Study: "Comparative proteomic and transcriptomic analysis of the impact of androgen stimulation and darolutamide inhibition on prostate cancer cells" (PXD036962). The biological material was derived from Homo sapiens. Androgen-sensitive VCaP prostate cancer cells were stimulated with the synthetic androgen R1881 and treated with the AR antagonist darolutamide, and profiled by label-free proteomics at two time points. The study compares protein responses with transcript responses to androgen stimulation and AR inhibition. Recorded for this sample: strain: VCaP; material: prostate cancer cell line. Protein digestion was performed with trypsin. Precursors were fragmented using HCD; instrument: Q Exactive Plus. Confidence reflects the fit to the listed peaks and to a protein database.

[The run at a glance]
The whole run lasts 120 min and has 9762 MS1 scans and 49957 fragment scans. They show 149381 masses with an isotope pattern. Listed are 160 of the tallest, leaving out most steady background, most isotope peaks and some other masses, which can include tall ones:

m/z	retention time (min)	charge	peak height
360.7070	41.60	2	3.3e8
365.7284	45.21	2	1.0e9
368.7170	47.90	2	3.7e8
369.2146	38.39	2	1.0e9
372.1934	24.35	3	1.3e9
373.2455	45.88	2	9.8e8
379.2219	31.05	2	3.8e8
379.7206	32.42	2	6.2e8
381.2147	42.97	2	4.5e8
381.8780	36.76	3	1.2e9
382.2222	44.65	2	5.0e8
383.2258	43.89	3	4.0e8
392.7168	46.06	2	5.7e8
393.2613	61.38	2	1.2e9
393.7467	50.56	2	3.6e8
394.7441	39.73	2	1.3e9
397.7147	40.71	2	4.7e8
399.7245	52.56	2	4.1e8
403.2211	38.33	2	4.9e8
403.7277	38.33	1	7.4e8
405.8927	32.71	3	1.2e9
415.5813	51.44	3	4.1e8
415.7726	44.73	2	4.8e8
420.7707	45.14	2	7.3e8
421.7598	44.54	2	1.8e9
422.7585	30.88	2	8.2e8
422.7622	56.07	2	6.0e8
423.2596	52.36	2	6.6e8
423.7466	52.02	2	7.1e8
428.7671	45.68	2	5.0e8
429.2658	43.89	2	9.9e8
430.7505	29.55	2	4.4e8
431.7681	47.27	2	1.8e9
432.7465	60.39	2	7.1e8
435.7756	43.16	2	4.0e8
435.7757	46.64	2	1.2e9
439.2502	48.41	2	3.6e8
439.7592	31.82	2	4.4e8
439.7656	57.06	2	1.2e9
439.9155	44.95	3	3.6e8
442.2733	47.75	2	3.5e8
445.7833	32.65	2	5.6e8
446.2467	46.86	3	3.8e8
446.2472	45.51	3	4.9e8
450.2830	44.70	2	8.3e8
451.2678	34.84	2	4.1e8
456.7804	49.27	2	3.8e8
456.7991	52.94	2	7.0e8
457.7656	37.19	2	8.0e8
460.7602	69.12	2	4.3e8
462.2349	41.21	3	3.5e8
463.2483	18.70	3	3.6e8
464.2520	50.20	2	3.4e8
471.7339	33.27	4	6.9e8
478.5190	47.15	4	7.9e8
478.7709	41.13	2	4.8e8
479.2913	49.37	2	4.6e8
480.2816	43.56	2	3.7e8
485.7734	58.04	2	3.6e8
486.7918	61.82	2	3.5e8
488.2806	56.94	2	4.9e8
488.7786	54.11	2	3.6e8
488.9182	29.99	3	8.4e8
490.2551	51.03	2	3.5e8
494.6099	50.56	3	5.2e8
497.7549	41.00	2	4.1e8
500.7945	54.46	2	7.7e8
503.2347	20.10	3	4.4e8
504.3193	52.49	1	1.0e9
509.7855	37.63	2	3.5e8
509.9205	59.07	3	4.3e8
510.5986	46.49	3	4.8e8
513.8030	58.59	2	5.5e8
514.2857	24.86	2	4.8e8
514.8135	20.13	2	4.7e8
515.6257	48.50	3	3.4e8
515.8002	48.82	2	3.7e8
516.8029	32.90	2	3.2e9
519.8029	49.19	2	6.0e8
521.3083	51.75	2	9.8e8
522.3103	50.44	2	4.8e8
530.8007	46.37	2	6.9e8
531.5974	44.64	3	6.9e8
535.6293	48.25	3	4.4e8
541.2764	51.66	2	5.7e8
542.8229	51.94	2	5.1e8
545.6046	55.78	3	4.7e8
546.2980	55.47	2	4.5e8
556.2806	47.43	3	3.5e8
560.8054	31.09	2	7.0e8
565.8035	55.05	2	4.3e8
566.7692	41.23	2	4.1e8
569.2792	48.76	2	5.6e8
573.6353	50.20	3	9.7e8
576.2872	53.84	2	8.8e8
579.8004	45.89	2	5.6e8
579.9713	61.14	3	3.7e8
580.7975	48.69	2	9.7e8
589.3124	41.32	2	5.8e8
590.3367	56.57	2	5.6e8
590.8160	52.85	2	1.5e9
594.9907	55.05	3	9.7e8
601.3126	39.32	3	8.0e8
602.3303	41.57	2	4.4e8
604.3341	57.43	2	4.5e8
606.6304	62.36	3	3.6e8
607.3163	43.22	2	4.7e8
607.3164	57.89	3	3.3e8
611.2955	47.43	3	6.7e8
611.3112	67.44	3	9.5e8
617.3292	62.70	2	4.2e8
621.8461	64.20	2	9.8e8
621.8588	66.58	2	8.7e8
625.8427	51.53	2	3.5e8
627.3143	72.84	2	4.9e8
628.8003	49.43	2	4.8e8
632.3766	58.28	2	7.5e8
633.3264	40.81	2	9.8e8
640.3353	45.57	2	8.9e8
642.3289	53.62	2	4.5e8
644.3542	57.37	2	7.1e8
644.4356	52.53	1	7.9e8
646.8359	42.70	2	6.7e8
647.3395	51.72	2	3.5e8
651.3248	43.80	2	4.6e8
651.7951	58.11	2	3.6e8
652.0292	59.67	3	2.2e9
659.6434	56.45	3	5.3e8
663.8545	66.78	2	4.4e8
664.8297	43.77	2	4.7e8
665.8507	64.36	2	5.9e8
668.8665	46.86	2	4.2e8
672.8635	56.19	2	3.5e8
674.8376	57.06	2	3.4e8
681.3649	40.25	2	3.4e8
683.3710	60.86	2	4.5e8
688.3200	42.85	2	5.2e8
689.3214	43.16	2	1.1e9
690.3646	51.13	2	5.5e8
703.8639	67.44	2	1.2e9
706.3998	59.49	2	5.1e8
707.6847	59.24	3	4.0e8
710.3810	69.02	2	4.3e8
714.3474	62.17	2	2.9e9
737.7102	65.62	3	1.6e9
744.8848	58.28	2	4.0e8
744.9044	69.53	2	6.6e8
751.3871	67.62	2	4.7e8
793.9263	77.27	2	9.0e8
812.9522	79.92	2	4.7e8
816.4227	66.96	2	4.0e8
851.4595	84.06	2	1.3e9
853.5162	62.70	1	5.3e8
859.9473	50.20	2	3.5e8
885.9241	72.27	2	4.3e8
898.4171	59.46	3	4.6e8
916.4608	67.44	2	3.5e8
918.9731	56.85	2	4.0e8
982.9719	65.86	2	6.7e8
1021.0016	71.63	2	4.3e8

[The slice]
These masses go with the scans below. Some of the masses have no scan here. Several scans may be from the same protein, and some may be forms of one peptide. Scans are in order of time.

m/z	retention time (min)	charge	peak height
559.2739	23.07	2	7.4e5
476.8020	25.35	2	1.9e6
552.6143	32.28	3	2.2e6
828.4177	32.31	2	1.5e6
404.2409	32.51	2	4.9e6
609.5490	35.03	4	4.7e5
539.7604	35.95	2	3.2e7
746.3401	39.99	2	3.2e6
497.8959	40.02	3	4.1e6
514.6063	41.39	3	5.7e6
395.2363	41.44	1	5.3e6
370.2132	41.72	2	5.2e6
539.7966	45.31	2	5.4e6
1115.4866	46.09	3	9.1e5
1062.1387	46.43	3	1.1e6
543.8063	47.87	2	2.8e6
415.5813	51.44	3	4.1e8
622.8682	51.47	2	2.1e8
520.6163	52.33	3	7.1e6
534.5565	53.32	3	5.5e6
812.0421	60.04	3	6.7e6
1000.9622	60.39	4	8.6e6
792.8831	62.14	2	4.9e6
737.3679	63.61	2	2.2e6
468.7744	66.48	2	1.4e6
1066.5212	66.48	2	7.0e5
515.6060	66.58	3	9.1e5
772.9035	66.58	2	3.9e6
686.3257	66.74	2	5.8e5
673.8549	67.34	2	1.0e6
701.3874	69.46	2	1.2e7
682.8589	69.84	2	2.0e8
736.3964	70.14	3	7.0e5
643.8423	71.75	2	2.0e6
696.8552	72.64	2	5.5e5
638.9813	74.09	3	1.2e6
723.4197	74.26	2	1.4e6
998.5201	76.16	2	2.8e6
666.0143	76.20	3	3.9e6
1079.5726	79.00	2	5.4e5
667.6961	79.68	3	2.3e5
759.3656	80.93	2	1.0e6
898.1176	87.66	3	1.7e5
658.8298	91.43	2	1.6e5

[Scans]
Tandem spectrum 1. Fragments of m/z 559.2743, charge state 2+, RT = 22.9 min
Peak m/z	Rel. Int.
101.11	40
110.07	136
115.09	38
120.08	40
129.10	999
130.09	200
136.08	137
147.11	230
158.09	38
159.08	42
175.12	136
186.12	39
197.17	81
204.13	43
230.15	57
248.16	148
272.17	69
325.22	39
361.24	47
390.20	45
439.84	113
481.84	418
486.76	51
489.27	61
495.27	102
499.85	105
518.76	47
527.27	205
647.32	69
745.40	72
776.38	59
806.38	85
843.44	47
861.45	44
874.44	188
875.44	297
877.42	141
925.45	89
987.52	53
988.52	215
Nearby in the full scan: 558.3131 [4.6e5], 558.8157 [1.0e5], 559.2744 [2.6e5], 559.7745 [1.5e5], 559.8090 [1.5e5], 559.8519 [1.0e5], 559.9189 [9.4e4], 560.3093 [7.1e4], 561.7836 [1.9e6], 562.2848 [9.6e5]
Explained peaks: {"147.11": "y1", "248.16": "y2", "361.24": "y3", "186.12": "b2", "129.10": "y1-H2O", "130.09": "y1-NH3", "230.15": "y2-H2O", "925.45": "y8-CH4SO", "806.38": "b7-CH4SO", "101.11": "a1", "527.27": "prec-CH4SO^2", "136.08": "Imm-Y"}
Proposed sequence: KGM[+15.9949]NM[+15.9949]YLTK (prob. 99%)

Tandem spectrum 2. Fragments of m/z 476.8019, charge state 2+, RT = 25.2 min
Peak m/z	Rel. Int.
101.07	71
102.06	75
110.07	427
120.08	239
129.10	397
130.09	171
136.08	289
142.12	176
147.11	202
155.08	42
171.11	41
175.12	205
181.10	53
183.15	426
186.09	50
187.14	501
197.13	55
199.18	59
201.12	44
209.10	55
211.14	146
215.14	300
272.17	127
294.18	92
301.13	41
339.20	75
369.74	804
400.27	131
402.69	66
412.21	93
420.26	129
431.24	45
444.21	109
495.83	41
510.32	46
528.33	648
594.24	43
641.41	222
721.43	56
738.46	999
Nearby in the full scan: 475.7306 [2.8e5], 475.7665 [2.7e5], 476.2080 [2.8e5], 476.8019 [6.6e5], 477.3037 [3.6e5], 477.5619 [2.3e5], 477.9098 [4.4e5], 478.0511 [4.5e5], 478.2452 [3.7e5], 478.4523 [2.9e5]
Explained peaks: {"175.12": "y1", "272.17": "y2", "400.27": "y3", "528.33": "y4", "641.41": "y5", "738.46": "y6", "369.74": "y6^2", "420.26": "y7^2", "215.14": "b2", "510.32": "y4-H2O", "721.43": "y6-NH3", "197.13": "b2-H2O", "294.18": "b3-H2O", "187.14": "a2", "183.15": "int PI-CO", "211.14": "int PI", "339.20": "int PIQ", "101.07": "Imm-Q"}
Proposed sequence: ITPIQKPR (prob. 99%)

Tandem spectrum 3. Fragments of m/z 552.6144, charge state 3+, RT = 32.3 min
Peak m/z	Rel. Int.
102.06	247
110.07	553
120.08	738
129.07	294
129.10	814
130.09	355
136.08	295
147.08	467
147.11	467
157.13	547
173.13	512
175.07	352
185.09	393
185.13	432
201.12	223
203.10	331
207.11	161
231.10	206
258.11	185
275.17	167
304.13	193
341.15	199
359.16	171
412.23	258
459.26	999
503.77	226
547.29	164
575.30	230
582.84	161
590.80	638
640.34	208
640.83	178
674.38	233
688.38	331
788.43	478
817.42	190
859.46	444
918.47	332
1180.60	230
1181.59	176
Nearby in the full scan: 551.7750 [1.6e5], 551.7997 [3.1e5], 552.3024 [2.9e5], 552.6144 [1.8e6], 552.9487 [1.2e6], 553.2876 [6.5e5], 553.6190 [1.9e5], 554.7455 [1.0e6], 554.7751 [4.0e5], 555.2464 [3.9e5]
Explained peaks: {"147.11": "y1", "459.26": "y5", "674.38": "y7", "788.43": "y8", "859.46": "y9", "503.77": "y10^2", "547.29": "y11^2", "1180.60": "y12", "590.80": "y12^2", "640.34": "y13^2", "175.07": "b2", "129.10": "y1-H2O", "130.09": "y1-NH3", "201.12": "y2-NH3", "258.11": "b3-H2O", "359.16": "b4-H2O", "147.08": "a2", "185.09": "int TT-H2O", "203.10": "int TT", "120.08": "Imm-F"}
Proposed sequence: SSTTVSSFANSKPGSAK (prob. 99%)
Apparently also in the isolation window: LATELYHQK (2+), giving b2 185.13, y2 275.17, y3 412.23, y4 575.30, y5 688.38, y6 817.42, y7 918.47

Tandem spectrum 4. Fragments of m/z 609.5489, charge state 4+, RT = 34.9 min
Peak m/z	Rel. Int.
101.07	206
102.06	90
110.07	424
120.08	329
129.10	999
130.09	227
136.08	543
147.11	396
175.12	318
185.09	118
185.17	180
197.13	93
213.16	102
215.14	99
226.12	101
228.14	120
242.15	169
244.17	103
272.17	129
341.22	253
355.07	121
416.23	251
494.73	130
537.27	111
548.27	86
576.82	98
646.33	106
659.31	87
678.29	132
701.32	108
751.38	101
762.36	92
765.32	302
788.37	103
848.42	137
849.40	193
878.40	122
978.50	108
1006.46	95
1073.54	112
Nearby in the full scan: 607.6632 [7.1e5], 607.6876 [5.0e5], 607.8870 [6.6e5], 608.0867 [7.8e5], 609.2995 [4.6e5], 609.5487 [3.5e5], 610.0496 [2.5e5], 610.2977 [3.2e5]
Explained peaks: {"147.11": "y1", "848.42": "y8", "1073.54": "y10", "537.27": "y10^2", "129.10": "y1-H2O", "130.09": "y1-NH3", "101.07": "Imm-Q", "110.07": "Imm-H", "120.08": "Imm-F"}
Proposed sequence: KFPSPPHSSN[+0.9840]GHSPQDTSTSPIK selected as M+1 (prob. 60%)

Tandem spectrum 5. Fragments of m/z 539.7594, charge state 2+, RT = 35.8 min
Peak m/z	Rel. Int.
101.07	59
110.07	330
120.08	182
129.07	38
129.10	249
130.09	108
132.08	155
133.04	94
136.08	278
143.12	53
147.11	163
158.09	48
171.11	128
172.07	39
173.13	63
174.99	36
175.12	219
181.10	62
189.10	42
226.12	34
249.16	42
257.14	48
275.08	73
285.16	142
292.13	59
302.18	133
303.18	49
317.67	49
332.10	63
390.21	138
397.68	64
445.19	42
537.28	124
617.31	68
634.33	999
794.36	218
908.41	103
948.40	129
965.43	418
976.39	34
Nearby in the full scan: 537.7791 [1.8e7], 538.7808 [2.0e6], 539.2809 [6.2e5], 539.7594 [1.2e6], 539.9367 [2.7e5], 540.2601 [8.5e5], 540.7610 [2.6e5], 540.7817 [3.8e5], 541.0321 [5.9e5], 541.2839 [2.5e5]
Explained peaks: {"175.12": "y1", "303.18": "y2", "390.21": "y3", "537.28": "y4", "634.33": "y5", "317.67": "y5^2", "794.36": "y6", "397.68": "y6^2", "908.41": "y7", "965.43": "y8", "171.11": "b2", "285.16": "b3", "445.19": "b4", "158.09": "y1-NH3", "617.31": "y5-NH3", "948.40": "y8-NH3", "143.12": "a2", "172.07": "int GN", "275.08": "int NC[+57.0215]", "332.10": "int GNC[+57.0215]", "101.07": "Imm-Q", "120.08": "Imm-F", "133.04": "Imm-C(cam)"}
Proposed sequence: IGNC[+57.0215]PFSQR (prob. 99%)

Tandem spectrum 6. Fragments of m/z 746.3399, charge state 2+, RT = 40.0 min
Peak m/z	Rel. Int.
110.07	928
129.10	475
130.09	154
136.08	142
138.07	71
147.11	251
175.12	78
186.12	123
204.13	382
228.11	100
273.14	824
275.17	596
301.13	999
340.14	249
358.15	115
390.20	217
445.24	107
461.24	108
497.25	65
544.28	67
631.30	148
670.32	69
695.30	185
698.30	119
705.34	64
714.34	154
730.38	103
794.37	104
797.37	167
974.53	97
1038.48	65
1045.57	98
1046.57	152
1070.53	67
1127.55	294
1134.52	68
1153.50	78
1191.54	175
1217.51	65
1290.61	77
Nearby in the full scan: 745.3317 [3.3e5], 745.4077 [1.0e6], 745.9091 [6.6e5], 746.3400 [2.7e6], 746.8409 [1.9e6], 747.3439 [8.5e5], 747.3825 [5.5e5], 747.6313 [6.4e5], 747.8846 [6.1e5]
Explained peaks: {"147.11": "y1", "204.13": "y2", "275.17": "y3", "390.20": "y4", "461.24": "y5", "695.30": "y7", "794.37": "y8", "1134.52": "y11", "1191.54": "y12", "301.13": "b2", "358.15": "b3", "698.30": "b6", "797.37": "b7", "1217.51": "b11", "129.10": "y1-H2O", "130.09": "y1-NH3", "186.12": "y2-H2O", "544.28": "y6-CH4SO", "631.30": "y7-CH4SO", "730.38": "y8-CH4SO", "1070.53": "y11-CH4SO", "1127.55": "y12-CH4SO", "1290.61": "y13-CH4SO", "340.14": "b3-H2O", "1038.48": "b10-CH4SO", "1153.50": "b11-CH4SO", "273.14": "a2", "670.32": "a6", "714.34": "prec-CH4SO^2", "110.07": "Imm-H", "136.08": "Imm-Y"}
Proposed sequence: HYGPGWVSM[+15.9949]AN[+0.9840]AGK (prob. 99%)

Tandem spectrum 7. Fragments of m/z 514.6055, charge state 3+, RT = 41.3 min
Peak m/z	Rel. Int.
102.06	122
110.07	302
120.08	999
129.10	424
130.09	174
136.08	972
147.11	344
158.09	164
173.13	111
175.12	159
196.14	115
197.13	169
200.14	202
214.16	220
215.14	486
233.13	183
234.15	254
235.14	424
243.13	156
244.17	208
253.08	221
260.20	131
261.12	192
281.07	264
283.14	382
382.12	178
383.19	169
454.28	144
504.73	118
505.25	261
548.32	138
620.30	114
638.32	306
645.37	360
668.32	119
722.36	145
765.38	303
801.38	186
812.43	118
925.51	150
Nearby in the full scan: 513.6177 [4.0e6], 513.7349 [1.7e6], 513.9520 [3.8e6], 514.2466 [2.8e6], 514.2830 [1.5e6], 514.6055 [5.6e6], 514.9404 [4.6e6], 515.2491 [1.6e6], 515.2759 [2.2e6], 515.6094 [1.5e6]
Explained peaks: {"147.11": "y1", "260.20": "y2", "454.28": "y4", "812.43": "y7", "925.51": "y8", "243.13": "b2", "129.10": "y1-H2O", "130.09": "y1-NH3", "215.14": "a2", "102.06": "Imm-E", "110.07": "Imm-H"}
Proposed sequence: LENLM[+15.9949]LDKDGHIK (prob. 99%)

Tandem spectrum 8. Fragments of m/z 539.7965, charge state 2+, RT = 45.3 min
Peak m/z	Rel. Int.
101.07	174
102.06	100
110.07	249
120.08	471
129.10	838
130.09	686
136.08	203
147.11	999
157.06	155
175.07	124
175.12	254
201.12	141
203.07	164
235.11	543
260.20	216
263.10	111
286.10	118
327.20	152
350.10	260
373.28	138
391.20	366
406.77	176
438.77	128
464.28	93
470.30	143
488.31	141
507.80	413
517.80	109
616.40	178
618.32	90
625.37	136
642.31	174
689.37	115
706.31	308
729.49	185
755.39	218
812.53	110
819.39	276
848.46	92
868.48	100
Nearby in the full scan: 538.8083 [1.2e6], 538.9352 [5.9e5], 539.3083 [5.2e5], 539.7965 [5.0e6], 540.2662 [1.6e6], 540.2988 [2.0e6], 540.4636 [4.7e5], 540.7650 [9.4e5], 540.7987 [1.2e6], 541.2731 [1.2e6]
Explained peaks: {"147.11": "y1", "260.20": "y2", "373.28": "y3", "488.31": "y4", "616.40": "y5", "729.49": "y6", "438.77": "y7^2", "203.07": "b2", "350.10": "b3", "706.31": "b6", "819.39": "b7", "129.10": "y1-H2O", "130.09": "y1-NH3", "470.30": "y4-H2O", "812.53": "y7-CH4SO", "406.77": "y7-CH4SO^2", "286.10": "b3-CH4SO", "642.31": "b6-CH4SO", "755.39": "b7-CH4SO", "868.48": "b8-CH4SO", "175.07": "a2", "507.80": "prec-CH4SO^2"}
Proposed sequence: SDM[+15.9949]LKDIIK (prob. 99%)

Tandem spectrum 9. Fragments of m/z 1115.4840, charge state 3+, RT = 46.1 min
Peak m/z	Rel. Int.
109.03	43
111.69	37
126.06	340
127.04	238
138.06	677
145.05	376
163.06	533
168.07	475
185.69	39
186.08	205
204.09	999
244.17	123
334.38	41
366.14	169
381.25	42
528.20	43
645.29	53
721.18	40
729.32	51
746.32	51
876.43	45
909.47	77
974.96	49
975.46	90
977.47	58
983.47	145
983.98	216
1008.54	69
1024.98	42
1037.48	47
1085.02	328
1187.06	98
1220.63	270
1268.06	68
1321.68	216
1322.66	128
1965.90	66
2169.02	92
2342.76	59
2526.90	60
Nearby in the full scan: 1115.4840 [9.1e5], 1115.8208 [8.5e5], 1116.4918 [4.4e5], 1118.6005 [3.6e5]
Explained peaks: {"244.17": "y2", "1220.63": "y10", "1321.68": "y11", "645.29": "b6", "138.06": "oxonium HexNAc fragment", "168.07": "oxonium HexNAc-2H2O", "186.08": "oxonium HexNAc-H2O", "204.09": "oxonium HexNAc", "366.14": "oxonium HexHexNAc", "528.20": "oxonium Hex2HexNAc", "983.47": "Y0^2", "1085.02": "Y1^2", "2169.02": "Y1", "983.98": "Y0^2 isotope"}
Proposed sequence: SQN[+1378.4757]DTVTPDVWYTSKPK (prob. 90%)

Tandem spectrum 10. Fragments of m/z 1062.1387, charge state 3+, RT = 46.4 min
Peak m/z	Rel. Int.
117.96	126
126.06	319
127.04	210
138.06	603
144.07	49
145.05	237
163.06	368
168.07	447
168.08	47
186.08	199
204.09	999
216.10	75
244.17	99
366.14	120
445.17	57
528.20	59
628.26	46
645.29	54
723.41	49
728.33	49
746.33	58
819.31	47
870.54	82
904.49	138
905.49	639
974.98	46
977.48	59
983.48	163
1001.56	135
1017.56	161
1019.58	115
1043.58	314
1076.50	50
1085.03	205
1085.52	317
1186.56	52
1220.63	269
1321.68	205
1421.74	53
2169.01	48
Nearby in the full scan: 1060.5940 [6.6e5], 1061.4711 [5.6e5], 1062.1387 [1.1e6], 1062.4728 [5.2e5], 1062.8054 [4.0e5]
Explained peaks: {"244.17": "y2", "723.41": "y6", "1220.63": "y10", "1321.68": "y11", "216.10": "b2", "445.17": "b4", "645.29": "b6", "746.33": "b7", "628.26": "b6-NH3", "728.33": "b7-H2O", "138.06": "oxonium HexNAc fragment", "144.07": "oxonium HexNAc fragment", "168.07": "oxonium HexNAc-2H2O", "186.08": "oxonium HexNAc-H2O", "204.09": "oxonium HexNAc", "366.14": "oxonium HexHexNAc", "528.20": "oxonium Hex2HexNAc", "983.48": "Y0^2", "1085.03": "Y1^2", "1186.56": "Y2^2", "1085.52": "Y1^2 isotope"}
Proposed sequence: SQN[+1216.4229]DTVTPDVWYTSKPK selected as M+2 (prob. 90%)

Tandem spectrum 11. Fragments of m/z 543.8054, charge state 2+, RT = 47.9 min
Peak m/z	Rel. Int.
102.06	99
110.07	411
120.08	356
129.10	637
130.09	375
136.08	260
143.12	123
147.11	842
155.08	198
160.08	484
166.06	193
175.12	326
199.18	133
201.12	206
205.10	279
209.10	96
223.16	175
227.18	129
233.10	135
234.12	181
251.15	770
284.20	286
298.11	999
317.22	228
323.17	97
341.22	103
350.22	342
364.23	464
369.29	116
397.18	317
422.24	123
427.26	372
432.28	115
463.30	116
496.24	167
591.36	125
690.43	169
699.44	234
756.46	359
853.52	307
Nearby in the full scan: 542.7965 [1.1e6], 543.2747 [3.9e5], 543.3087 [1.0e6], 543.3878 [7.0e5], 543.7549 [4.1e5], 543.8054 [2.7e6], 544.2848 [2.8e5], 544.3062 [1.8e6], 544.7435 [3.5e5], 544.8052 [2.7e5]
Explained peaks: {"147.11": "y1", "298.11": "y2", "397.18": "y3", "496.24": "y4", "251.15": "b2", "364.23": "b3", "463.30": "b4", "591.36": "b5", "690.43": "b6", "129.10": "y1-H2O", "130.09": "y1-NH3", "223.16": "a2", "341.22": "int IVQ", "110.07": "Imm-H"}
Proposed sequence: LHIVQVVC[+47.9847]K (prob. 90%)

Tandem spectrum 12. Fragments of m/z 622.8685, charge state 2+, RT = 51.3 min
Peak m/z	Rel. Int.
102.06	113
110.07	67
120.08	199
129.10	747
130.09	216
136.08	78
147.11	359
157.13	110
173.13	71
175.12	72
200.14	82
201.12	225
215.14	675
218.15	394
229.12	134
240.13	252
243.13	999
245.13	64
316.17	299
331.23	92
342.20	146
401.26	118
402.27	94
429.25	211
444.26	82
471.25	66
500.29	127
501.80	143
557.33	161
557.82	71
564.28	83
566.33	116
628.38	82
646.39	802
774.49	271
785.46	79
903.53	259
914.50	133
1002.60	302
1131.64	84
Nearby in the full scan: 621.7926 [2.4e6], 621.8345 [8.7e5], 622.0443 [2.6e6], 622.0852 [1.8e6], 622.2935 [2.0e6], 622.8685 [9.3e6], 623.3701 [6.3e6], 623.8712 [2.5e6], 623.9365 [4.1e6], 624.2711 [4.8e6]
Explained peaks: {"147.11": "y1", "218.15": "y2", "331.23": "y3", "402.27": "y4", "646.39": "y6", "774.49": "y7", "903.53": "y8", "1002.60": "y9", "501.80": "y9^2", "1131.64": "y10", "566.33": "y10^2", "243.13": "b2", "342.20": "b3", "471.25": "b4", "914.50": "b8", "129.10": "y1-H2O", "130.09": "y1-NH3", "200.14": "y2-H2O", "201.12": "y2-NH3", "215.14": "a2", "229.12": "int EV", "245.13": "int PF", "316.17": "int PFA", "429.25": "int PFAI", "444.26": "int KPFA", "500.29": "int PFAIA", "102.06": "Imm-E", "120.08": "Imm-F"}
Proposed sequence: IEVEKPFAIAK (prob. 99%)

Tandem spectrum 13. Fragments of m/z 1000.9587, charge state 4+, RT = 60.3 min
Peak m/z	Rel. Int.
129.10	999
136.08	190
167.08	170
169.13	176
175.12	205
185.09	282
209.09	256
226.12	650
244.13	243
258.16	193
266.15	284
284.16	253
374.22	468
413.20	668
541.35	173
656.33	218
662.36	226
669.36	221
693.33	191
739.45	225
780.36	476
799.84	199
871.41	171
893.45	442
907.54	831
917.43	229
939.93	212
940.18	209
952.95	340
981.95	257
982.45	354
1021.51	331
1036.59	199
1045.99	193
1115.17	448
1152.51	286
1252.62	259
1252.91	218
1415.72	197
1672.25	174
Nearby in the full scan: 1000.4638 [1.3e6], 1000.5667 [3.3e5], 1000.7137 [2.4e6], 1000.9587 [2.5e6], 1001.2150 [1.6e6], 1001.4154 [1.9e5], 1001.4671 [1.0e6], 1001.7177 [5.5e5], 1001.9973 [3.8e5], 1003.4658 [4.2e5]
Explained peaks: no ion series assigned
Proposed sequence: no peptide assigned

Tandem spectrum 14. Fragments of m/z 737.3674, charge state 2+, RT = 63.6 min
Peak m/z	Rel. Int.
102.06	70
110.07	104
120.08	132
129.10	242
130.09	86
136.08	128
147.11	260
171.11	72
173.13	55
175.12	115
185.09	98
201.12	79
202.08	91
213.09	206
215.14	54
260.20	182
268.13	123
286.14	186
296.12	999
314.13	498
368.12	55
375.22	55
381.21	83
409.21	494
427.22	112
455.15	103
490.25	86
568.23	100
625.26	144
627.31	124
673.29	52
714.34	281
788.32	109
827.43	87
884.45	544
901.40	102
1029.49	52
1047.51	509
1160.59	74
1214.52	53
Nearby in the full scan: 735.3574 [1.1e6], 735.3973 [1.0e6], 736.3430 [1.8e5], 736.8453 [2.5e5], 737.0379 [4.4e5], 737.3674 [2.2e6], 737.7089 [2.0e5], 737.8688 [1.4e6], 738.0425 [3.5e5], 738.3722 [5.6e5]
Explained peaks: {"147.11": "y1", "260.20": "y2", "375.22": "y3", "490.25": "y4", "627.31": "y5", "714.34": "y6", "827.43": "y7", "884.45": "y8", "1047.51": "y9", "1160.59": "y10", "213.09": "b2", "314.13": "b3", "427.22": "b4", "1214.52": "b11", "129.10": "y1-H2O", "130.09": "y1-NH3", "296.12": "b3-H2O", "409.21": "b4-H2O", "185.09": "a2", "286.14": "a3", "171.11": "int GI", "173.13": "int IS-CO", "201.12": "int IS", "215.14": "int TL", "368.12": "int HDD", "455.15": "int SHDD", "110.07": "Imm-H", "136.08": "Imm-Y"}
Proposed sequence: [+27.9949]-SPTLYGISHDDLK (prob. 85%)

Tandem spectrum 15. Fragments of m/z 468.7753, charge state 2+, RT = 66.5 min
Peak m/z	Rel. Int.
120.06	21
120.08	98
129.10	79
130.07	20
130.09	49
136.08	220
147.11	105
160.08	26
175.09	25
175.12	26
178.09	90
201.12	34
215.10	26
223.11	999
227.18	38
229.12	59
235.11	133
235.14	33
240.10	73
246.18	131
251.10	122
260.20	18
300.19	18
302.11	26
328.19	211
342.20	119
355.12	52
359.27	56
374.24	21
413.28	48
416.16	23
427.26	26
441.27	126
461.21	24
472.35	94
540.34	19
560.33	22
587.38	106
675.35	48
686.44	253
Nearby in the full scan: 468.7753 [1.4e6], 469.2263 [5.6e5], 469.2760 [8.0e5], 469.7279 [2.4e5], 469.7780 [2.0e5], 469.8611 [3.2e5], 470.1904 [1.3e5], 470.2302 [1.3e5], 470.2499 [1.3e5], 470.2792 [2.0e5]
Explained peaks: {"147.11": "y1", "246.18": "y2", "359.27": "y3", "472.35": "y4", "587.38": "y5", "686.44": "y6", "251.10": "b2", "129.10": "y1-H2O", "130.09": "y1-NH3", "223.11": "a2", "201.12": "int DL-CO", "215.10": "int VD", "227.18": "int LL", "229.12": "int DL", "328.19": "int VDL", "342.20": "int DLL", "441.27": "int VDLL", "136.08": "Imm-Y"}
Proposed sequence: SYVDLLVK (prob. 99%)

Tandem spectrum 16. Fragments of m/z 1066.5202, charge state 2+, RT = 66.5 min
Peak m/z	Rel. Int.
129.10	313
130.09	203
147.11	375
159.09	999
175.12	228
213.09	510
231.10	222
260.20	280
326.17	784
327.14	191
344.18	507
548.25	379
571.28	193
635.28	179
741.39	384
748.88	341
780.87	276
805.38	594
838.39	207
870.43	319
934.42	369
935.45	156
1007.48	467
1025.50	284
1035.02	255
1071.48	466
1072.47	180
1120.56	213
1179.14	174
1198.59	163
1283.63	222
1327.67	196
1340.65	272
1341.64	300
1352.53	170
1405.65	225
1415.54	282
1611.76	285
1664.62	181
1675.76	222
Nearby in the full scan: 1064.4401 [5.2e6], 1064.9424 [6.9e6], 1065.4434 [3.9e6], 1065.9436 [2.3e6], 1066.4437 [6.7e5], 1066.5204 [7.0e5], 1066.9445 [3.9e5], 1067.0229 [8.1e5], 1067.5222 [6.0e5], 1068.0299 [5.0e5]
Explained peaks: {"175.12": "y1", "548.25": "y4", "635.28": "y5", "805.38": "y7", "934.42": "y8", "1071.48": "y9", "780.87": "y14^2", "1675.76": "y15", "838.39": "y15^2", "231.10": "b2", "344.18": "b3", "1198.59": "b11", "1327.67": "b12", "571.28": "y5-CH4SO", "741.39": "y7-CH4SO", "870.43": "y8-CH4SO", "1283.63": "y11-CH4SO", "1340.65": "y12-CH4SO", "748.88": "y14-CH4SO^2", "213.09": "b2-H2O", "326.17": "b3-H2O", "1341.64": "y12-CH4SO isotope"}
Proposed sequence: ETLLN[+0.9840]GVGYLHEGLSPM[+15.9949]ER (prob. 80%)

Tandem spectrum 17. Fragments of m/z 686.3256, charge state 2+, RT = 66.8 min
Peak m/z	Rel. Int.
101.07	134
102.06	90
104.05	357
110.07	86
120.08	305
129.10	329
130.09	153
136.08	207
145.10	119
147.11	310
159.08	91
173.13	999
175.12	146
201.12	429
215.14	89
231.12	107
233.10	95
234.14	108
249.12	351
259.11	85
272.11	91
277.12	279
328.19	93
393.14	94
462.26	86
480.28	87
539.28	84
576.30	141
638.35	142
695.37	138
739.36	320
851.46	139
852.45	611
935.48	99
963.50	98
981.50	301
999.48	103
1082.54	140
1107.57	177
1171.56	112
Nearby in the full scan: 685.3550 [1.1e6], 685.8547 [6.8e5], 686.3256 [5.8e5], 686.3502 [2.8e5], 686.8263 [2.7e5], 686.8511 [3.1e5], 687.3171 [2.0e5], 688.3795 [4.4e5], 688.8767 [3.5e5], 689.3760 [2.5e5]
Explained peaks: {"147.11": "y1", "234.14": "y2", "462.26": "y4", "576.30": "y5", "739.36": "y6", "852.45": "y7", "981.50": "y8", "1082.54": "y9", "159.08": "b2", "129.10": "y1-H2O", "130.09": "y1-NH3", "272.11": "b3-H2O", "393.14": "int YND", "102.06": "Imm-E", "104.05": "Imm-M", "136.08": "Imm-Y"}
Proposed sequence: GTMTEIYNDLSK (prob. 99%)

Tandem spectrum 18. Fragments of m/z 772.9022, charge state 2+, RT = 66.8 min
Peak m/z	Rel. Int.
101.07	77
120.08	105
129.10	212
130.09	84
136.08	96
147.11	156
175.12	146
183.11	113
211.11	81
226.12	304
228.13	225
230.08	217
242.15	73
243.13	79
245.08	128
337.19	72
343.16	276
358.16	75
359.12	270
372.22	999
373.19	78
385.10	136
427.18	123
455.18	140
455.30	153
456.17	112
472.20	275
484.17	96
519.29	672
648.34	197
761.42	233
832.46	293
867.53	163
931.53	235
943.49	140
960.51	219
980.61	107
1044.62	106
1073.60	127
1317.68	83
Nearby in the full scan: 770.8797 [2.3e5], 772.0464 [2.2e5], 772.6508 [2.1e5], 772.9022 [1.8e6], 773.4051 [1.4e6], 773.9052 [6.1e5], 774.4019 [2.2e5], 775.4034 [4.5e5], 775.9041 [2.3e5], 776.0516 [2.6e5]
Explained peaks: {"147.11": "y1", "519.29": "y4", "648.34": "y5", "761.42": "y6", "931.53": "y8", "1044.62": "y9", "230.08": "b2", "129.10": "y1-H2O", "130.09": "y1-NH3", "455.30": "y4-CH4SO", "867.53": "y8-CH4SO", "980.61": "y9-CH4SO", "385.10": "b4-NH3", "484.17": "b5-NH3"}
Proposed sequence: DNN[+0.9840]GVIGLLEPM[+15.9949]KK (prob. 90%)

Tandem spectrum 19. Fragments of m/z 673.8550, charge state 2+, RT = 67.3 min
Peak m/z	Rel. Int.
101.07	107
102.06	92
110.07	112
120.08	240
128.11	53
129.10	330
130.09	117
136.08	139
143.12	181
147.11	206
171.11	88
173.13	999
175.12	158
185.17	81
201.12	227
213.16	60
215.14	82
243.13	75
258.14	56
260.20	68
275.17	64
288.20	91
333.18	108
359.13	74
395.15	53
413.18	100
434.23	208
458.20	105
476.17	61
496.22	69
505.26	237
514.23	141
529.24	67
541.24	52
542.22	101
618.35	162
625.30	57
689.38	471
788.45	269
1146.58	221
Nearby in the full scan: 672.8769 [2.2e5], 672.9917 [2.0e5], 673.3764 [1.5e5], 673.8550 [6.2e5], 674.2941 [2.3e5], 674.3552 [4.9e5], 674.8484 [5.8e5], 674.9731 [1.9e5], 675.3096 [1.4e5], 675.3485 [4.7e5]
Explained peaks: {"147.11": "y1", "333.18": "y3", "434.23": "y4", "505.26": "y5", "618.35": "y6", "689.38": "y7", "788.45": "y8", "1146.58": "y11", "201.12": "b2", "129.10": "y1-H2O", "130.09": "y1-NH3", "258.14": "y2-H2O", "395.15": "b4-NH3", "541.24": "b5-H2O", "542.22": "b5-NH3", "173.13": "a2", "143.12": "int VA-CO", "171.11": "int VA", "359.13": "int D[-18.0106]NF", "458.20": "int VD[-18.0106]NF", "102.06": "Imm-E", "120.08": "Imm-F"}
Proposed sequence: TVD[-18.0106]NFVALATGEK (prob. 90%)

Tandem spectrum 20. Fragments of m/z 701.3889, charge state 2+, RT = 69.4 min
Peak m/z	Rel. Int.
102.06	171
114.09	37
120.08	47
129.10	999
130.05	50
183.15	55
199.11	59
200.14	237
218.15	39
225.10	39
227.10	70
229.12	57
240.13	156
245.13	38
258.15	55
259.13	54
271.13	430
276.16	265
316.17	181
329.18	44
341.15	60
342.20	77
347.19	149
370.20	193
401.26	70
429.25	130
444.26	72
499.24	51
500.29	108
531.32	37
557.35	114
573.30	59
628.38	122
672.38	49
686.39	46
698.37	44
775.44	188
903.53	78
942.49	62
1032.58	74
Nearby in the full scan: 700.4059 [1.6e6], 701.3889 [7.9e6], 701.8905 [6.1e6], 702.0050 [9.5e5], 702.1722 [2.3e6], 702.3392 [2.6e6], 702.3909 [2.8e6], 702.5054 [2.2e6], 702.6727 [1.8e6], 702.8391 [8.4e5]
Explained peaks: {"276.16": "y2", "347.19": "y3", "531.32": "y5", "775.44": "y7", "903.53": "y8", "1032.58": "y9", "271.13": "b2", "370.20": "b3", "499.24": "b4", "942.49": "b8", "130.05": "y1-H2O", "258.15": "y2-H2O", "259.13": "y2-NH3", "329.18": "y3-H2O", "114.09": "a1", "342.20": "a3", "316.17": "int PFA", "429.25": "int PFAI", "444.26": "int KPFA", "500.29": "int PFAIA", "628.38": "int PFAIAK", "102.06": "Imm-E", "120.08": "Imm-F"}
Proposed sequence: [+27.9949]-IEVEKPFAIAKE (prob. 85%)

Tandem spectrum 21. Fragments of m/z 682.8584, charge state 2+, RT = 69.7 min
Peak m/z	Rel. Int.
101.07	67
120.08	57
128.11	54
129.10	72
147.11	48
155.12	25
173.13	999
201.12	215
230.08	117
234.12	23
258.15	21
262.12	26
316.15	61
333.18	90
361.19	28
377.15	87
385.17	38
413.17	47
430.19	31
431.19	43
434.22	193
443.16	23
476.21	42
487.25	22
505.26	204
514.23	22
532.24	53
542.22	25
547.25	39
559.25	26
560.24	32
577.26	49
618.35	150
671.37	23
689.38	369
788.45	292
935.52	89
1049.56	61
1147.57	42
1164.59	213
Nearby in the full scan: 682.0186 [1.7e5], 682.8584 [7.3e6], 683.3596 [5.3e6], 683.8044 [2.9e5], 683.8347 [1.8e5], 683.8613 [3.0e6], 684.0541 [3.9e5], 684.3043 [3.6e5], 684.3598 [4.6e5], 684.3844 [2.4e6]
Compared with scan 19, the neutral mass is about 18.01 Da heavier. Recurring here: scan 19's b2, y1, y3, y4, y5, y6, y7 and y8. Shifted by that mass: scan 19's y11 to 1164.59.
Explained peaks: {"147.11": "y1", "333.18": "y3", "434.22": "y4", "505.26": "y5", "618.35": "y6", "689.38": "y7", "788.45": "y8", "935.52": "y9", "1049.56": "y10", "1164.59": "y11", "201.12": "b2", "316.15": "b3", "430.19": "b4", "577.26": "b5", "129.10": "y1-H2O", "258.15": "y2-H2O", "487.25": "y5-H2O", "671.37": "y7-H2O", "1147.57": "y11-NH3", "413.17": "b4-NH3", "559.25": "b5-H2O", "560.24": "b5-NH3", "173.13": "a2", "230.08": "int DN", "234.12": "int NF-CO", "262.12": "int NF", "361.19": "int NFV", "377.15": "int DNF", "476.21": "int VDNF", "120.08": "Imm-F"}
Proposed sequence: TVDNFVALATGEK (prob. 99%)

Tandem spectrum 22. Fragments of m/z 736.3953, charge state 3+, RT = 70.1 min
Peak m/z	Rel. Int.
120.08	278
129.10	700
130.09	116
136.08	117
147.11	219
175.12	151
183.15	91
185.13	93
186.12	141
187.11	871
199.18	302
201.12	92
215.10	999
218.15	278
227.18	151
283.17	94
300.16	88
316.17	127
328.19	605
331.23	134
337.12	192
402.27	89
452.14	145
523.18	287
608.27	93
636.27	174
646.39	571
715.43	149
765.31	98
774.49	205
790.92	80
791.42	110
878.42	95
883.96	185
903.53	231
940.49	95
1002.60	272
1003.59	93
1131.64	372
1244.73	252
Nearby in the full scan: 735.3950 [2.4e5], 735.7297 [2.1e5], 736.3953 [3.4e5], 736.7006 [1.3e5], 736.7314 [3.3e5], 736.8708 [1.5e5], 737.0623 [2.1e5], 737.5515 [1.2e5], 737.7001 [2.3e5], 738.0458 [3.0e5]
Relative to scan 12, this peptide measures about 962.44 Da heavier. The peaks in common include scan 12's y2, y3, y4, y6, y7, y8, y9 and y10.
Explained peaks: {"147.11": "y1", "218.15": "y2", "331.23": "y3", "402.27": "y4", "646.39": "y6", "774.49": "y7", "903.53": "y8", "1002.60": "y9", "1131.64": "y10", "1244.73": "y11", "715.43": "y13^2", "790.92": "y14^2", "883.96": "y16^2", "940.49": "y17^2", "215.10": "b2", "328.19": "b3", "129.10": "y1-H2O", "130.09": "y1-NH3", "201.12": "y2-NH3", "187.11": "a2", "185.13": "int IA", "186.12": "int GK", "199.18": "int II-CO", "227.18": "int II", "300.16": "int IAD", "316.17": "int PFA", "337.12": "int C[+47.9847]GK", "452.14": "int DC[+47.9847]GK", "120.08": "Imm-F", "791.42": "y14^2 isotope"}
Proposed sequence: DVIIADC[+47.9847]GKIEVEKPFAIAK (prob. 90%)

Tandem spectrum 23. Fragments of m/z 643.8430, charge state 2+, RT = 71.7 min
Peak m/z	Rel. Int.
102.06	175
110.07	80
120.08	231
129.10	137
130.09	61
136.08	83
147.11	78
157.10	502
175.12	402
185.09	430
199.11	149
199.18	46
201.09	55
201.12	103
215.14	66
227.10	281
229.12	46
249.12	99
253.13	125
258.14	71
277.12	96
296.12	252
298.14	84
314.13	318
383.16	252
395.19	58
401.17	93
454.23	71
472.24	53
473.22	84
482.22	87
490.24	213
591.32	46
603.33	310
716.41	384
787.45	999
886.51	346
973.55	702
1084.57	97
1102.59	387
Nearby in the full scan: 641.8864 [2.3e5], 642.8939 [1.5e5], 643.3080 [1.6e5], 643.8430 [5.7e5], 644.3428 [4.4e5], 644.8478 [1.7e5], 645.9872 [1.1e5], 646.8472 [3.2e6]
Explained peaks: {"175.12": "y1", "490.24": "y3", "603.33": "y4", "716.41": "y5", "787.45": "y6", "886.51": "y7", "973.55": "y8", "1102.59": "y9", "185.09": "b2", "314.13": "b3", "401.17": "b4", "473.22": "y3-NH3", "1084.57": "y9-H2O", "591.32": "y10-H2O^2", "296.12": "b3-H2O", "383.16": "b4-H2O", "482.22": "b5-H2O", "157.10": "a2", "199.11": "int PE-CO", "227.10": "int PE", "258.14": "int SVA", "102.06": "Imm-E"}
Proposed sequence: SPESVALIWER (prob. 99%)

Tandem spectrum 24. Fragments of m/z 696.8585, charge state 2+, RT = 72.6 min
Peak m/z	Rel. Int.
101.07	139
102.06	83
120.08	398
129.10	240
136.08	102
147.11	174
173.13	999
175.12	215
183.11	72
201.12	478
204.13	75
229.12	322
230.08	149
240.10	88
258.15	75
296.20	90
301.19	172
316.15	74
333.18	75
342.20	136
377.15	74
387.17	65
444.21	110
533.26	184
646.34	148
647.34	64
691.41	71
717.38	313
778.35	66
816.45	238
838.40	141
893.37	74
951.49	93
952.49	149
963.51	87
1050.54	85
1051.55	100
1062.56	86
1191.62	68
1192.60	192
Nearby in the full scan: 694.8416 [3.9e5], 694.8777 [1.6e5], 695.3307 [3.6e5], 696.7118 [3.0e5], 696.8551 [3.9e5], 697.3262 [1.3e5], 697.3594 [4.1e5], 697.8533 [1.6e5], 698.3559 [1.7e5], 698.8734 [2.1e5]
Against scan 21, this peptide measures about 28.00 Da heavier. The peaks in common include scan 21's b2, b3, y1 and y3. Shifted by that mass: that scan's y5 to 533.26, y6 to 646.34, y7 to 717.38, y8 to 816.45, y9 to 963.51.
Explained peaks: {"147.11": "y1", "333.18": "y3", "533.26": "y5", "646.34": "y6", "717.38": "y7", "816.45": "y8", "963.51": "y9", "201.12": "b2", "316.15": "b3", "129.10": "y1-H2O", "258.15": "y2-H2O", "444.21": "y4-H2O", "183.11": "b2-H2O", "173.13": "a2", "230.08": "int DN", "377.15": "int DNF", "102.06": "Imm-E", "120.08": "Imm-F"}
Proposed sequence: TVDNFVALAT[+27.9949]GEK (prob. 90%)

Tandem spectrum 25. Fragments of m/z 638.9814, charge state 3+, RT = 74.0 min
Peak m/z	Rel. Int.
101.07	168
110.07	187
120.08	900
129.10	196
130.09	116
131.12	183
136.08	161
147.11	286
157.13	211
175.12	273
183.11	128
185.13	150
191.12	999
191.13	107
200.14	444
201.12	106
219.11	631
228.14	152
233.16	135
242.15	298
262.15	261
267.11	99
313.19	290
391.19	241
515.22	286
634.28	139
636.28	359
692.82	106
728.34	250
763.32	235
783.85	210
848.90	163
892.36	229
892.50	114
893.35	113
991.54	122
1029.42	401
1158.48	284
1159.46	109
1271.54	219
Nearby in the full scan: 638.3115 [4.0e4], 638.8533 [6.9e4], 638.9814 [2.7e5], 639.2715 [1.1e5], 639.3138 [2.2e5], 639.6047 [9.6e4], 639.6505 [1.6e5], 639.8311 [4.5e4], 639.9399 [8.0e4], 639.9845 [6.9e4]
Explained peaks: {"175.12": "y1", "262.15": "y2", "391.19": "y3", "634.28": "y5", "763.32": "y6", "892.36": "y7", "1029.42": "y8", "515.22": "y8^2", "1158.48": "y9", "1271.54": "y10", "636.28": "y10^2", "692.82": "y11^2", "728.34": "y12^2", "848.90": "y14^2", "219.11": "b2", "783.85": "y13-NH3^2", "191.12": "a2", "157.13": "int AI-CO", "185.13": "int AI", "242.15": "int LQ", "267.11": "int EH", "313.19": "int LQA", "101.07": "Imm-Q", "110.07": "Imm-H", "120.08": "Imm-F"}
Proposed sequence: AFLQAILEHEEQDESR (prob. 99%)

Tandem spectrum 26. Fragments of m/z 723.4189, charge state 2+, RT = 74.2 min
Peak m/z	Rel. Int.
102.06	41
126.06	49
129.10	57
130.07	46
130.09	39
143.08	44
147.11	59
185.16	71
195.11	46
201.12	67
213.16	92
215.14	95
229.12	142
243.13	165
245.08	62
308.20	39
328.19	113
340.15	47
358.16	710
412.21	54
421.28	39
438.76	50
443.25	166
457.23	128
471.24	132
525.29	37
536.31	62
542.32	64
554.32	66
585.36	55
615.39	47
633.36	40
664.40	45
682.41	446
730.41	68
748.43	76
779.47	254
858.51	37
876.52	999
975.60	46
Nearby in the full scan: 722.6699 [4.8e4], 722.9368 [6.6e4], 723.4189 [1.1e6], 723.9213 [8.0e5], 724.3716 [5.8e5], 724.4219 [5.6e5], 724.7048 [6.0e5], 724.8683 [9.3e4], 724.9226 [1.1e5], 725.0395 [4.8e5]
Explained peaks: {"147.11": "y1", "585.36": "y5", "682.41": "y6", "779.47": "y7", "876.52": "y8", "438.76": "y8^2", "975.60": "y9", "243.13": "b2", "358.16": "b3", "471.24": "b4", "129.10": "y1-H2O", "130.09": "y1-NH3", "664.40": "y6-H2O", "858.51": "y8-H2O", "340.15": "b3-H2O", "215.14": "a2", "443.25": "a4", "185.16": "int LV-CO", "195.11": "int PP", "201.12": "int DL-CO", "213.16": "int LV", "229.12": "int DL", "245.08": "int ED", "308.20": "int PPI", "328.19": "int DLV", "421.28": "int PPII", "457.23": "int EDLV", "536.31": "int PPIID", "615.39": "int PPPPII", "633.36": "int PPPIID", "102.06": "Imm-E"}
Proposed sequence: LEDLVPPPPIIDK (prob. 99%)

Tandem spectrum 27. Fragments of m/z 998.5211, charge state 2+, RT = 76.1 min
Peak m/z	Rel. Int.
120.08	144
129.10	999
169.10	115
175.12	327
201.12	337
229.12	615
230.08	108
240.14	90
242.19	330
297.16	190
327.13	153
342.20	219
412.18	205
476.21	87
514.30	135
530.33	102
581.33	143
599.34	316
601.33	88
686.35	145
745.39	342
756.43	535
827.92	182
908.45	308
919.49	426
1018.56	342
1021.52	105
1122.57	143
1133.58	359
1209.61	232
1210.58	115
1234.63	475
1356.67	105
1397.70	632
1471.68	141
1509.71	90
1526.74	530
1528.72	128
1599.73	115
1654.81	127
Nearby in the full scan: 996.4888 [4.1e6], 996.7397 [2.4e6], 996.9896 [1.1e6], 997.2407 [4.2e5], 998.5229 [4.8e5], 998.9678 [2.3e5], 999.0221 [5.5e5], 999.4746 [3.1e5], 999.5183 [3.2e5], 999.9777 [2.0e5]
Explained peaks: {"175.12": "y1", "530.33": "y4", "756.43": "y6", "919.49": "y7", "1018.56": "y8", "1133.58": "y9", "1234.63": "y10", "1397.70": "y11", "1526.74": "y12", "827.92": "y13^2", "229.12": "b2", "342.20": "b3", "599.34": "b5", "1509.71": "y12-NH3", "581.33": "b5-H2O", "201.12": "a2", "242.19": "int IK"}
Proposed sequence: DIIKEYTDVYPEIIER (prob. 99%)

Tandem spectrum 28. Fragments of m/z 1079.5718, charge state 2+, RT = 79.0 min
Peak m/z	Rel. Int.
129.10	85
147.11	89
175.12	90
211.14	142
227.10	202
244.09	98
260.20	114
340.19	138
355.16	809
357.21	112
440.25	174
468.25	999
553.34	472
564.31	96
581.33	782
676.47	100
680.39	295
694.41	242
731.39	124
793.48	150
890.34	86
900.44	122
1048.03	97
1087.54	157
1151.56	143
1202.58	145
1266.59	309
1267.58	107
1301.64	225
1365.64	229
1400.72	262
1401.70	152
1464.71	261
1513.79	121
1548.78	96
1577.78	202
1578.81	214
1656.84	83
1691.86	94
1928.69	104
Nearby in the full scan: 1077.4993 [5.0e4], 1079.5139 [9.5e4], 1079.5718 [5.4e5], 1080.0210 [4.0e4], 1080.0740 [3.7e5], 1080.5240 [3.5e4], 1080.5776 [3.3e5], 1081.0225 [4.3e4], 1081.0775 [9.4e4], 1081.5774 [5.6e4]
Explained peaks: {"147.11": "y1", "260.20": "y2", "731.39": "y6", "1151.56": "y10", "1266.59": "y11", "1365.64": "y12", "1464.71": "y13", "1577.78": "y14", "211.14": "b2", "340.19": "b3", "468.25": "b4", "581.33": "b5", "694.41": "b6", "793.48": "b7", "129.10": "y1-H2O", "1400.72": "y13-CH4SO", "564.31": "b5-NH3", "440.25": "a4", "553.34": "a5", "227.10": "int PE", "244.09": "int EN", "355.16": "int PEQ", "680.39": "int PEQIIV"}
Proposed sequence: IPEQIIVVDSSM[+15.9949]VENEVIK (prob. 99%)

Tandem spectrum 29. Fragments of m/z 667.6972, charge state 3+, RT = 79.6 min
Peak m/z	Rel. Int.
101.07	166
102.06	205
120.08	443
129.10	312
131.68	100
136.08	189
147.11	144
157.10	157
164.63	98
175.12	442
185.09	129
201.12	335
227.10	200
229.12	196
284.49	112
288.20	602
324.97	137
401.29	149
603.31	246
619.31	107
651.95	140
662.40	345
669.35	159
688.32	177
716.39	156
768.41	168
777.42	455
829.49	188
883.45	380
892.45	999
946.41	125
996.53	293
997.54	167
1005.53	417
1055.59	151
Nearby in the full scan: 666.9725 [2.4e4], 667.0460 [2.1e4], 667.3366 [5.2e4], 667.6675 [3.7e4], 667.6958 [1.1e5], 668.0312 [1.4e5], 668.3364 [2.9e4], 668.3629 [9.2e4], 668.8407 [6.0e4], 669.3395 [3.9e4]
Explained peaks: {"175.12": "y1", "288.20": "y2", "401.29": "y3", "662.40": "y5", "777.42": "y6", "892.45": "y7", "1005.53": "y8", "185.09": "b2", "669.35": "b6", "768.41": "b7", "883.45": "b8", "996.53": "b9", "157.10": "a2", "201.12": "int VE-CO", "229.12": "int VE", "101.07": "Imm-Q", "102.06": "Imm-E", "120.08": "Imm-F"}
Proposed sequence: SPQKVEVDIIDDNFILR (prob. 99%)

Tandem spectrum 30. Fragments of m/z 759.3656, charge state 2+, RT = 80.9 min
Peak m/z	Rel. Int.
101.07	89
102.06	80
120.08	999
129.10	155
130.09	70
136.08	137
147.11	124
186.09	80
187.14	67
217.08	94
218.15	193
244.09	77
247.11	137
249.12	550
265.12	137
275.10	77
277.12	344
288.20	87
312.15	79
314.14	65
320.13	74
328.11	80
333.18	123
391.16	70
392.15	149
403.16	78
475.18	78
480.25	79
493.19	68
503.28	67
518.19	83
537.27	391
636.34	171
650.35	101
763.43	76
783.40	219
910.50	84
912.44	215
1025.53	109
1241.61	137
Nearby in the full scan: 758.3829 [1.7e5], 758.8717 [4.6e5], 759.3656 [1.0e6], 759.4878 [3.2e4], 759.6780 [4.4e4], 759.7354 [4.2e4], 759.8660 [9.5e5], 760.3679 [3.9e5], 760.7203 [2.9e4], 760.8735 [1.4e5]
Explained peaks: {"147.11": "y1", "218.15": "y2", "333.18": "y3", "480.25": "y4", "537.27": "y5", "636.34": "y6", "783.40": "y7", "912.44": "y8", "1025.53": "y9", "1241.61": "y11", "277.12": "b2", "392.15": "b3", "493.19": "b4", "129.10": "y1-H2O", "130.09": "y1-NH3", "475.18": "b4-H2O", "249.12": "a2", "217.08": "int DT", "320.13": "int GFD", "391.16": "int GFDA", "102.06": "Imm-E", "120.08": "Imm-F"}
Proposed sequence: FEDTLEFVGFDAK (prob. 99%)

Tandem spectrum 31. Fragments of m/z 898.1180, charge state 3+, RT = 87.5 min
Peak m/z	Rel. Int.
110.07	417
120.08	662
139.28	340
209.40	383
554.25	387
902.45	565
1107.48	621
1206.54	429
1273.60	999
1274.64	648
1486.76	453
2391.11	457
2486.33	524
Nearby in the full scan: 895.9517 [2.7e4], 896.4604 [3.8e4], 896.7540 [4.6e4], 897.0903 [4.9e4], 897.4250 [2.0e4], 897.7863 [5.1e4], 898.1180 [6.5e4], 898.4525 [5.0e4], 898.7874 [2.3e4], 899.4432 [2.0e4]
Explained peaks: {"902.45": "y7", "1273.60": "y10", "1107.48": "b11", "554.25": "b11^2", "1206.54": "b12", "110.07": "Imm-H", "120.08": "Imm-F"}
Proposed sequence: RDGFVM[+15.9949]GEGAAVLVLEEYEHAVQR selected as M+1 (prob. 60%)

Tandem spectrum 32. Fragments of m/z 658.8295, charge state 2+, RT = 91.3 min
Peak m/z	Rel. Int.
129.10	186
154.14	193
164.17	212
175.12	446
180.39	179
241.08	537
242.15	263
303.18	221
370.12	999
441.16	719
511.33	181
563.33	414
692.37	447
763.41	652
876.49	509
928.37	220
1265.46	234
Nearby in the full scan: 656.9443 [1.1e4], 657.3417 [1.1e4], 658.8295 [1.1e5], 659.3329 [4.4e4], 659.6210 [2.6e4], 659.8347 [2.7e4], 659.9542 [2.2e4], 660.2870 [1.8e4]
Explained peaks: {"175.12": "y1", "303.18": "y2", "563.33": "y4", "692.37": "y5", "763.41": "y6", "876.49": "y7", "241.08": "b2", "370.12": "b3", "441.16": "b4", "242.15": "int LQ"}
Proposed sequence: [-17.0265]-QEEALAEFLQR (prob. 99%)

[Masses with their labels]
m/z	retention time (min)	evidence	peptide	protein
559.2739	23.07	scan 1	KGM[+15.9949]NM[+15.9949]YLTK	NPEPPS (or a close relative)
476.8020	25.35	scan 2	ITPIQKPR	SMARCA4
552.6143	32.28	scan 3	SSTTVSSFANSKPGSAK	CUL4B
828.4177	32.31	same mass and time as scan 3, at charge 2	SSTTVSSFANSKPGSAK	CUL4B
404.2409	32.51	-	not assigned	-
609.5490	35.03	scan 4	KFPSPPHSSN[+0.9840]GHSPQDTSTSPIK selected as M+1 (uncertain)	ZMYND8, if the peptide is right
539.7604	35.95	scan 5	IGNC[+57.0215]PFSQR	CLIC1 (or a close relative)
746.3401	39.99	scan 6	HYGPGWVSM[+15.9949]AN[+0.9840]AGK	PPIB
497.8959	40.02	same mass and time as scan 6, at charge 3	HYGPGWVSM[+15.9949]AN[+0.9840]AGK	PPIB
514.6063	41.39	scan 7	LENLM[+15.9949]LDKDGHIK	AKT1 (or a close relative)
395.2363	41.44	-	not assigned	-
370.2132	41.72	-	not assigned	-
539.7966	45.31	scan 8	SDM[+15.9949]LKDIIK	MAGED2
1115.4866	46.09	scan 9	SQN[+1378.4757]DTVTPDVWYTSKPK	FUCA2
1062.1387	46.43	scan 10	SQN[+1216.4229]DTVTPDVWYTSKPK selected as M+2	FUCA2
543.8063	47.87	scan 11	LHIVQVVC[+47.9847]K	CLIC1
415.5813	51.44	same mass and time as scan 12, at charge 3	IEVEKPFAIAK	PPIB
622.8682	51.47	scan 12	IEVEKPFAIAK	PPIB
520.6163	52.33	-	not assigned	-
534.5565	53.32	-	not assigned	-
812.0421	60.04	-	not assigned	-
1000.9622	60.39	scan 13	not assigned	-
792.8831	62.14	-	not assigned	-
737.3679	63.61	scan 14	[+27.9949]-SPTLYGISHDDLK	SNRNP200
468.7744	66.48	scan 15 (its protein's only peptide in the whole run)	SYVDLLVK	ICE2 (rests on one peptide)
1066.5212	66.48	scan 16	ETLLN[+0.9840]GVGYLHEGLSPM[+15.9949]ER (uncertain)	SNRNP200, if the peptide is right
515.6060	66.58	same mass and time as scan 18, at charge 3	DNN[+0.9840]GVIGLLEPM[+15.9949]KK	RCC1
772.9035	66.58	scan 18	DNN[+0.9840]GVIGLLEPM[+15.9949]KK	RCC1
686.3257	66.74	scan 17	GTMTEIYNDLSK	ZMYND8
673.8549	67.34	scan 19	TVD[-18.0106]NFVALATGEK	PPIB
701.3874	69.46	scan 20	[+27.9949]-IEVEKPFAIAKE	PPIB
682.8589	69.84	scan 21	TVDNFVALATGEK	PPIB
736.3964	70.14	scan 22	DVIIADC[+47.9847]GKIEVEKPFAIAK	PPIB
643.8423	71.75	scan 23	SPESVALIWER	ACSS1
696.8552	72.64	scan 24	TVDNFVALAT[+27.9949]GEK	PPIB
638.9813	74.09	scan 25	AFLQAILEHEEQDESR	SMARCA4
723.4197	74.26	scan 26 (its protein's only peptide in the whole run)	LEDLVPPPPIIDK	NR4A1 (rests on one peptide)
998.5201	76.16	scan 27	DIIKEYTDVYPEIIER	MAGED2
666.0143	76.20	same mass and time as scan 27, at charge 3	DIIKEYTDVYPEIIER	MAGED2
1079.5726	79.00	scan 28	IPEQIIVVDSSM[+15.9949]VENEVIK	GTF3C1
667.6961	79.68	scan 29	SPQKVEVDIIDDNFILR	IFNAR1
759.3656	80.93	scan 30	FEDTLEFVGFDAK	CUL4B
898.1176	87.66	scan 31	RDGFVM[+15.9949]GEGAAVLVLEEYEHAVQR selected as M+1 (uncertain)	OXSM, if the peptide is right
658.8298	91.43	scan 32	[-17.0265]-QEEALAEFLQR	VPS18

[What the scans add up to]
- Scans 2 and 25: 2 peptides of SWI/SNF-related matrix-associated actin-dependent regulator of chromatin subfamily A member 4 (SMARCA4, P51532). These scans cover residues 352-359 and 1245-1260 of its 1647 residues.
- Scans 3 and 30: 2 peptides of Cullin-4B (CUL4B, Q13620). These scans cover residues 121-133 and 179-195 of its 913 residues.
- Scans 5 and 11: 2 peptides of Chloride intracellular channel protein 1 (CLIC1, O00299). These scans cover residues 21-29 and 184-192 of its 241 residues. 1 of the peptides could also come from a close relative.
- Scans 6, 12, 19, 20, 21, 22 and 24: 5 peptides of Peptidyl-prolyl cis-trans isomerase B (PPIB, P23284). These scans cover residues 72-84, 132-145 and 196-216 of its 216 residues.
- Scans 8 and 27: 2 peptides of Melanoma-associated antigen D2 (MAGED2, Q9UNF1). These scans cover residues 303-323 of its 606 residues.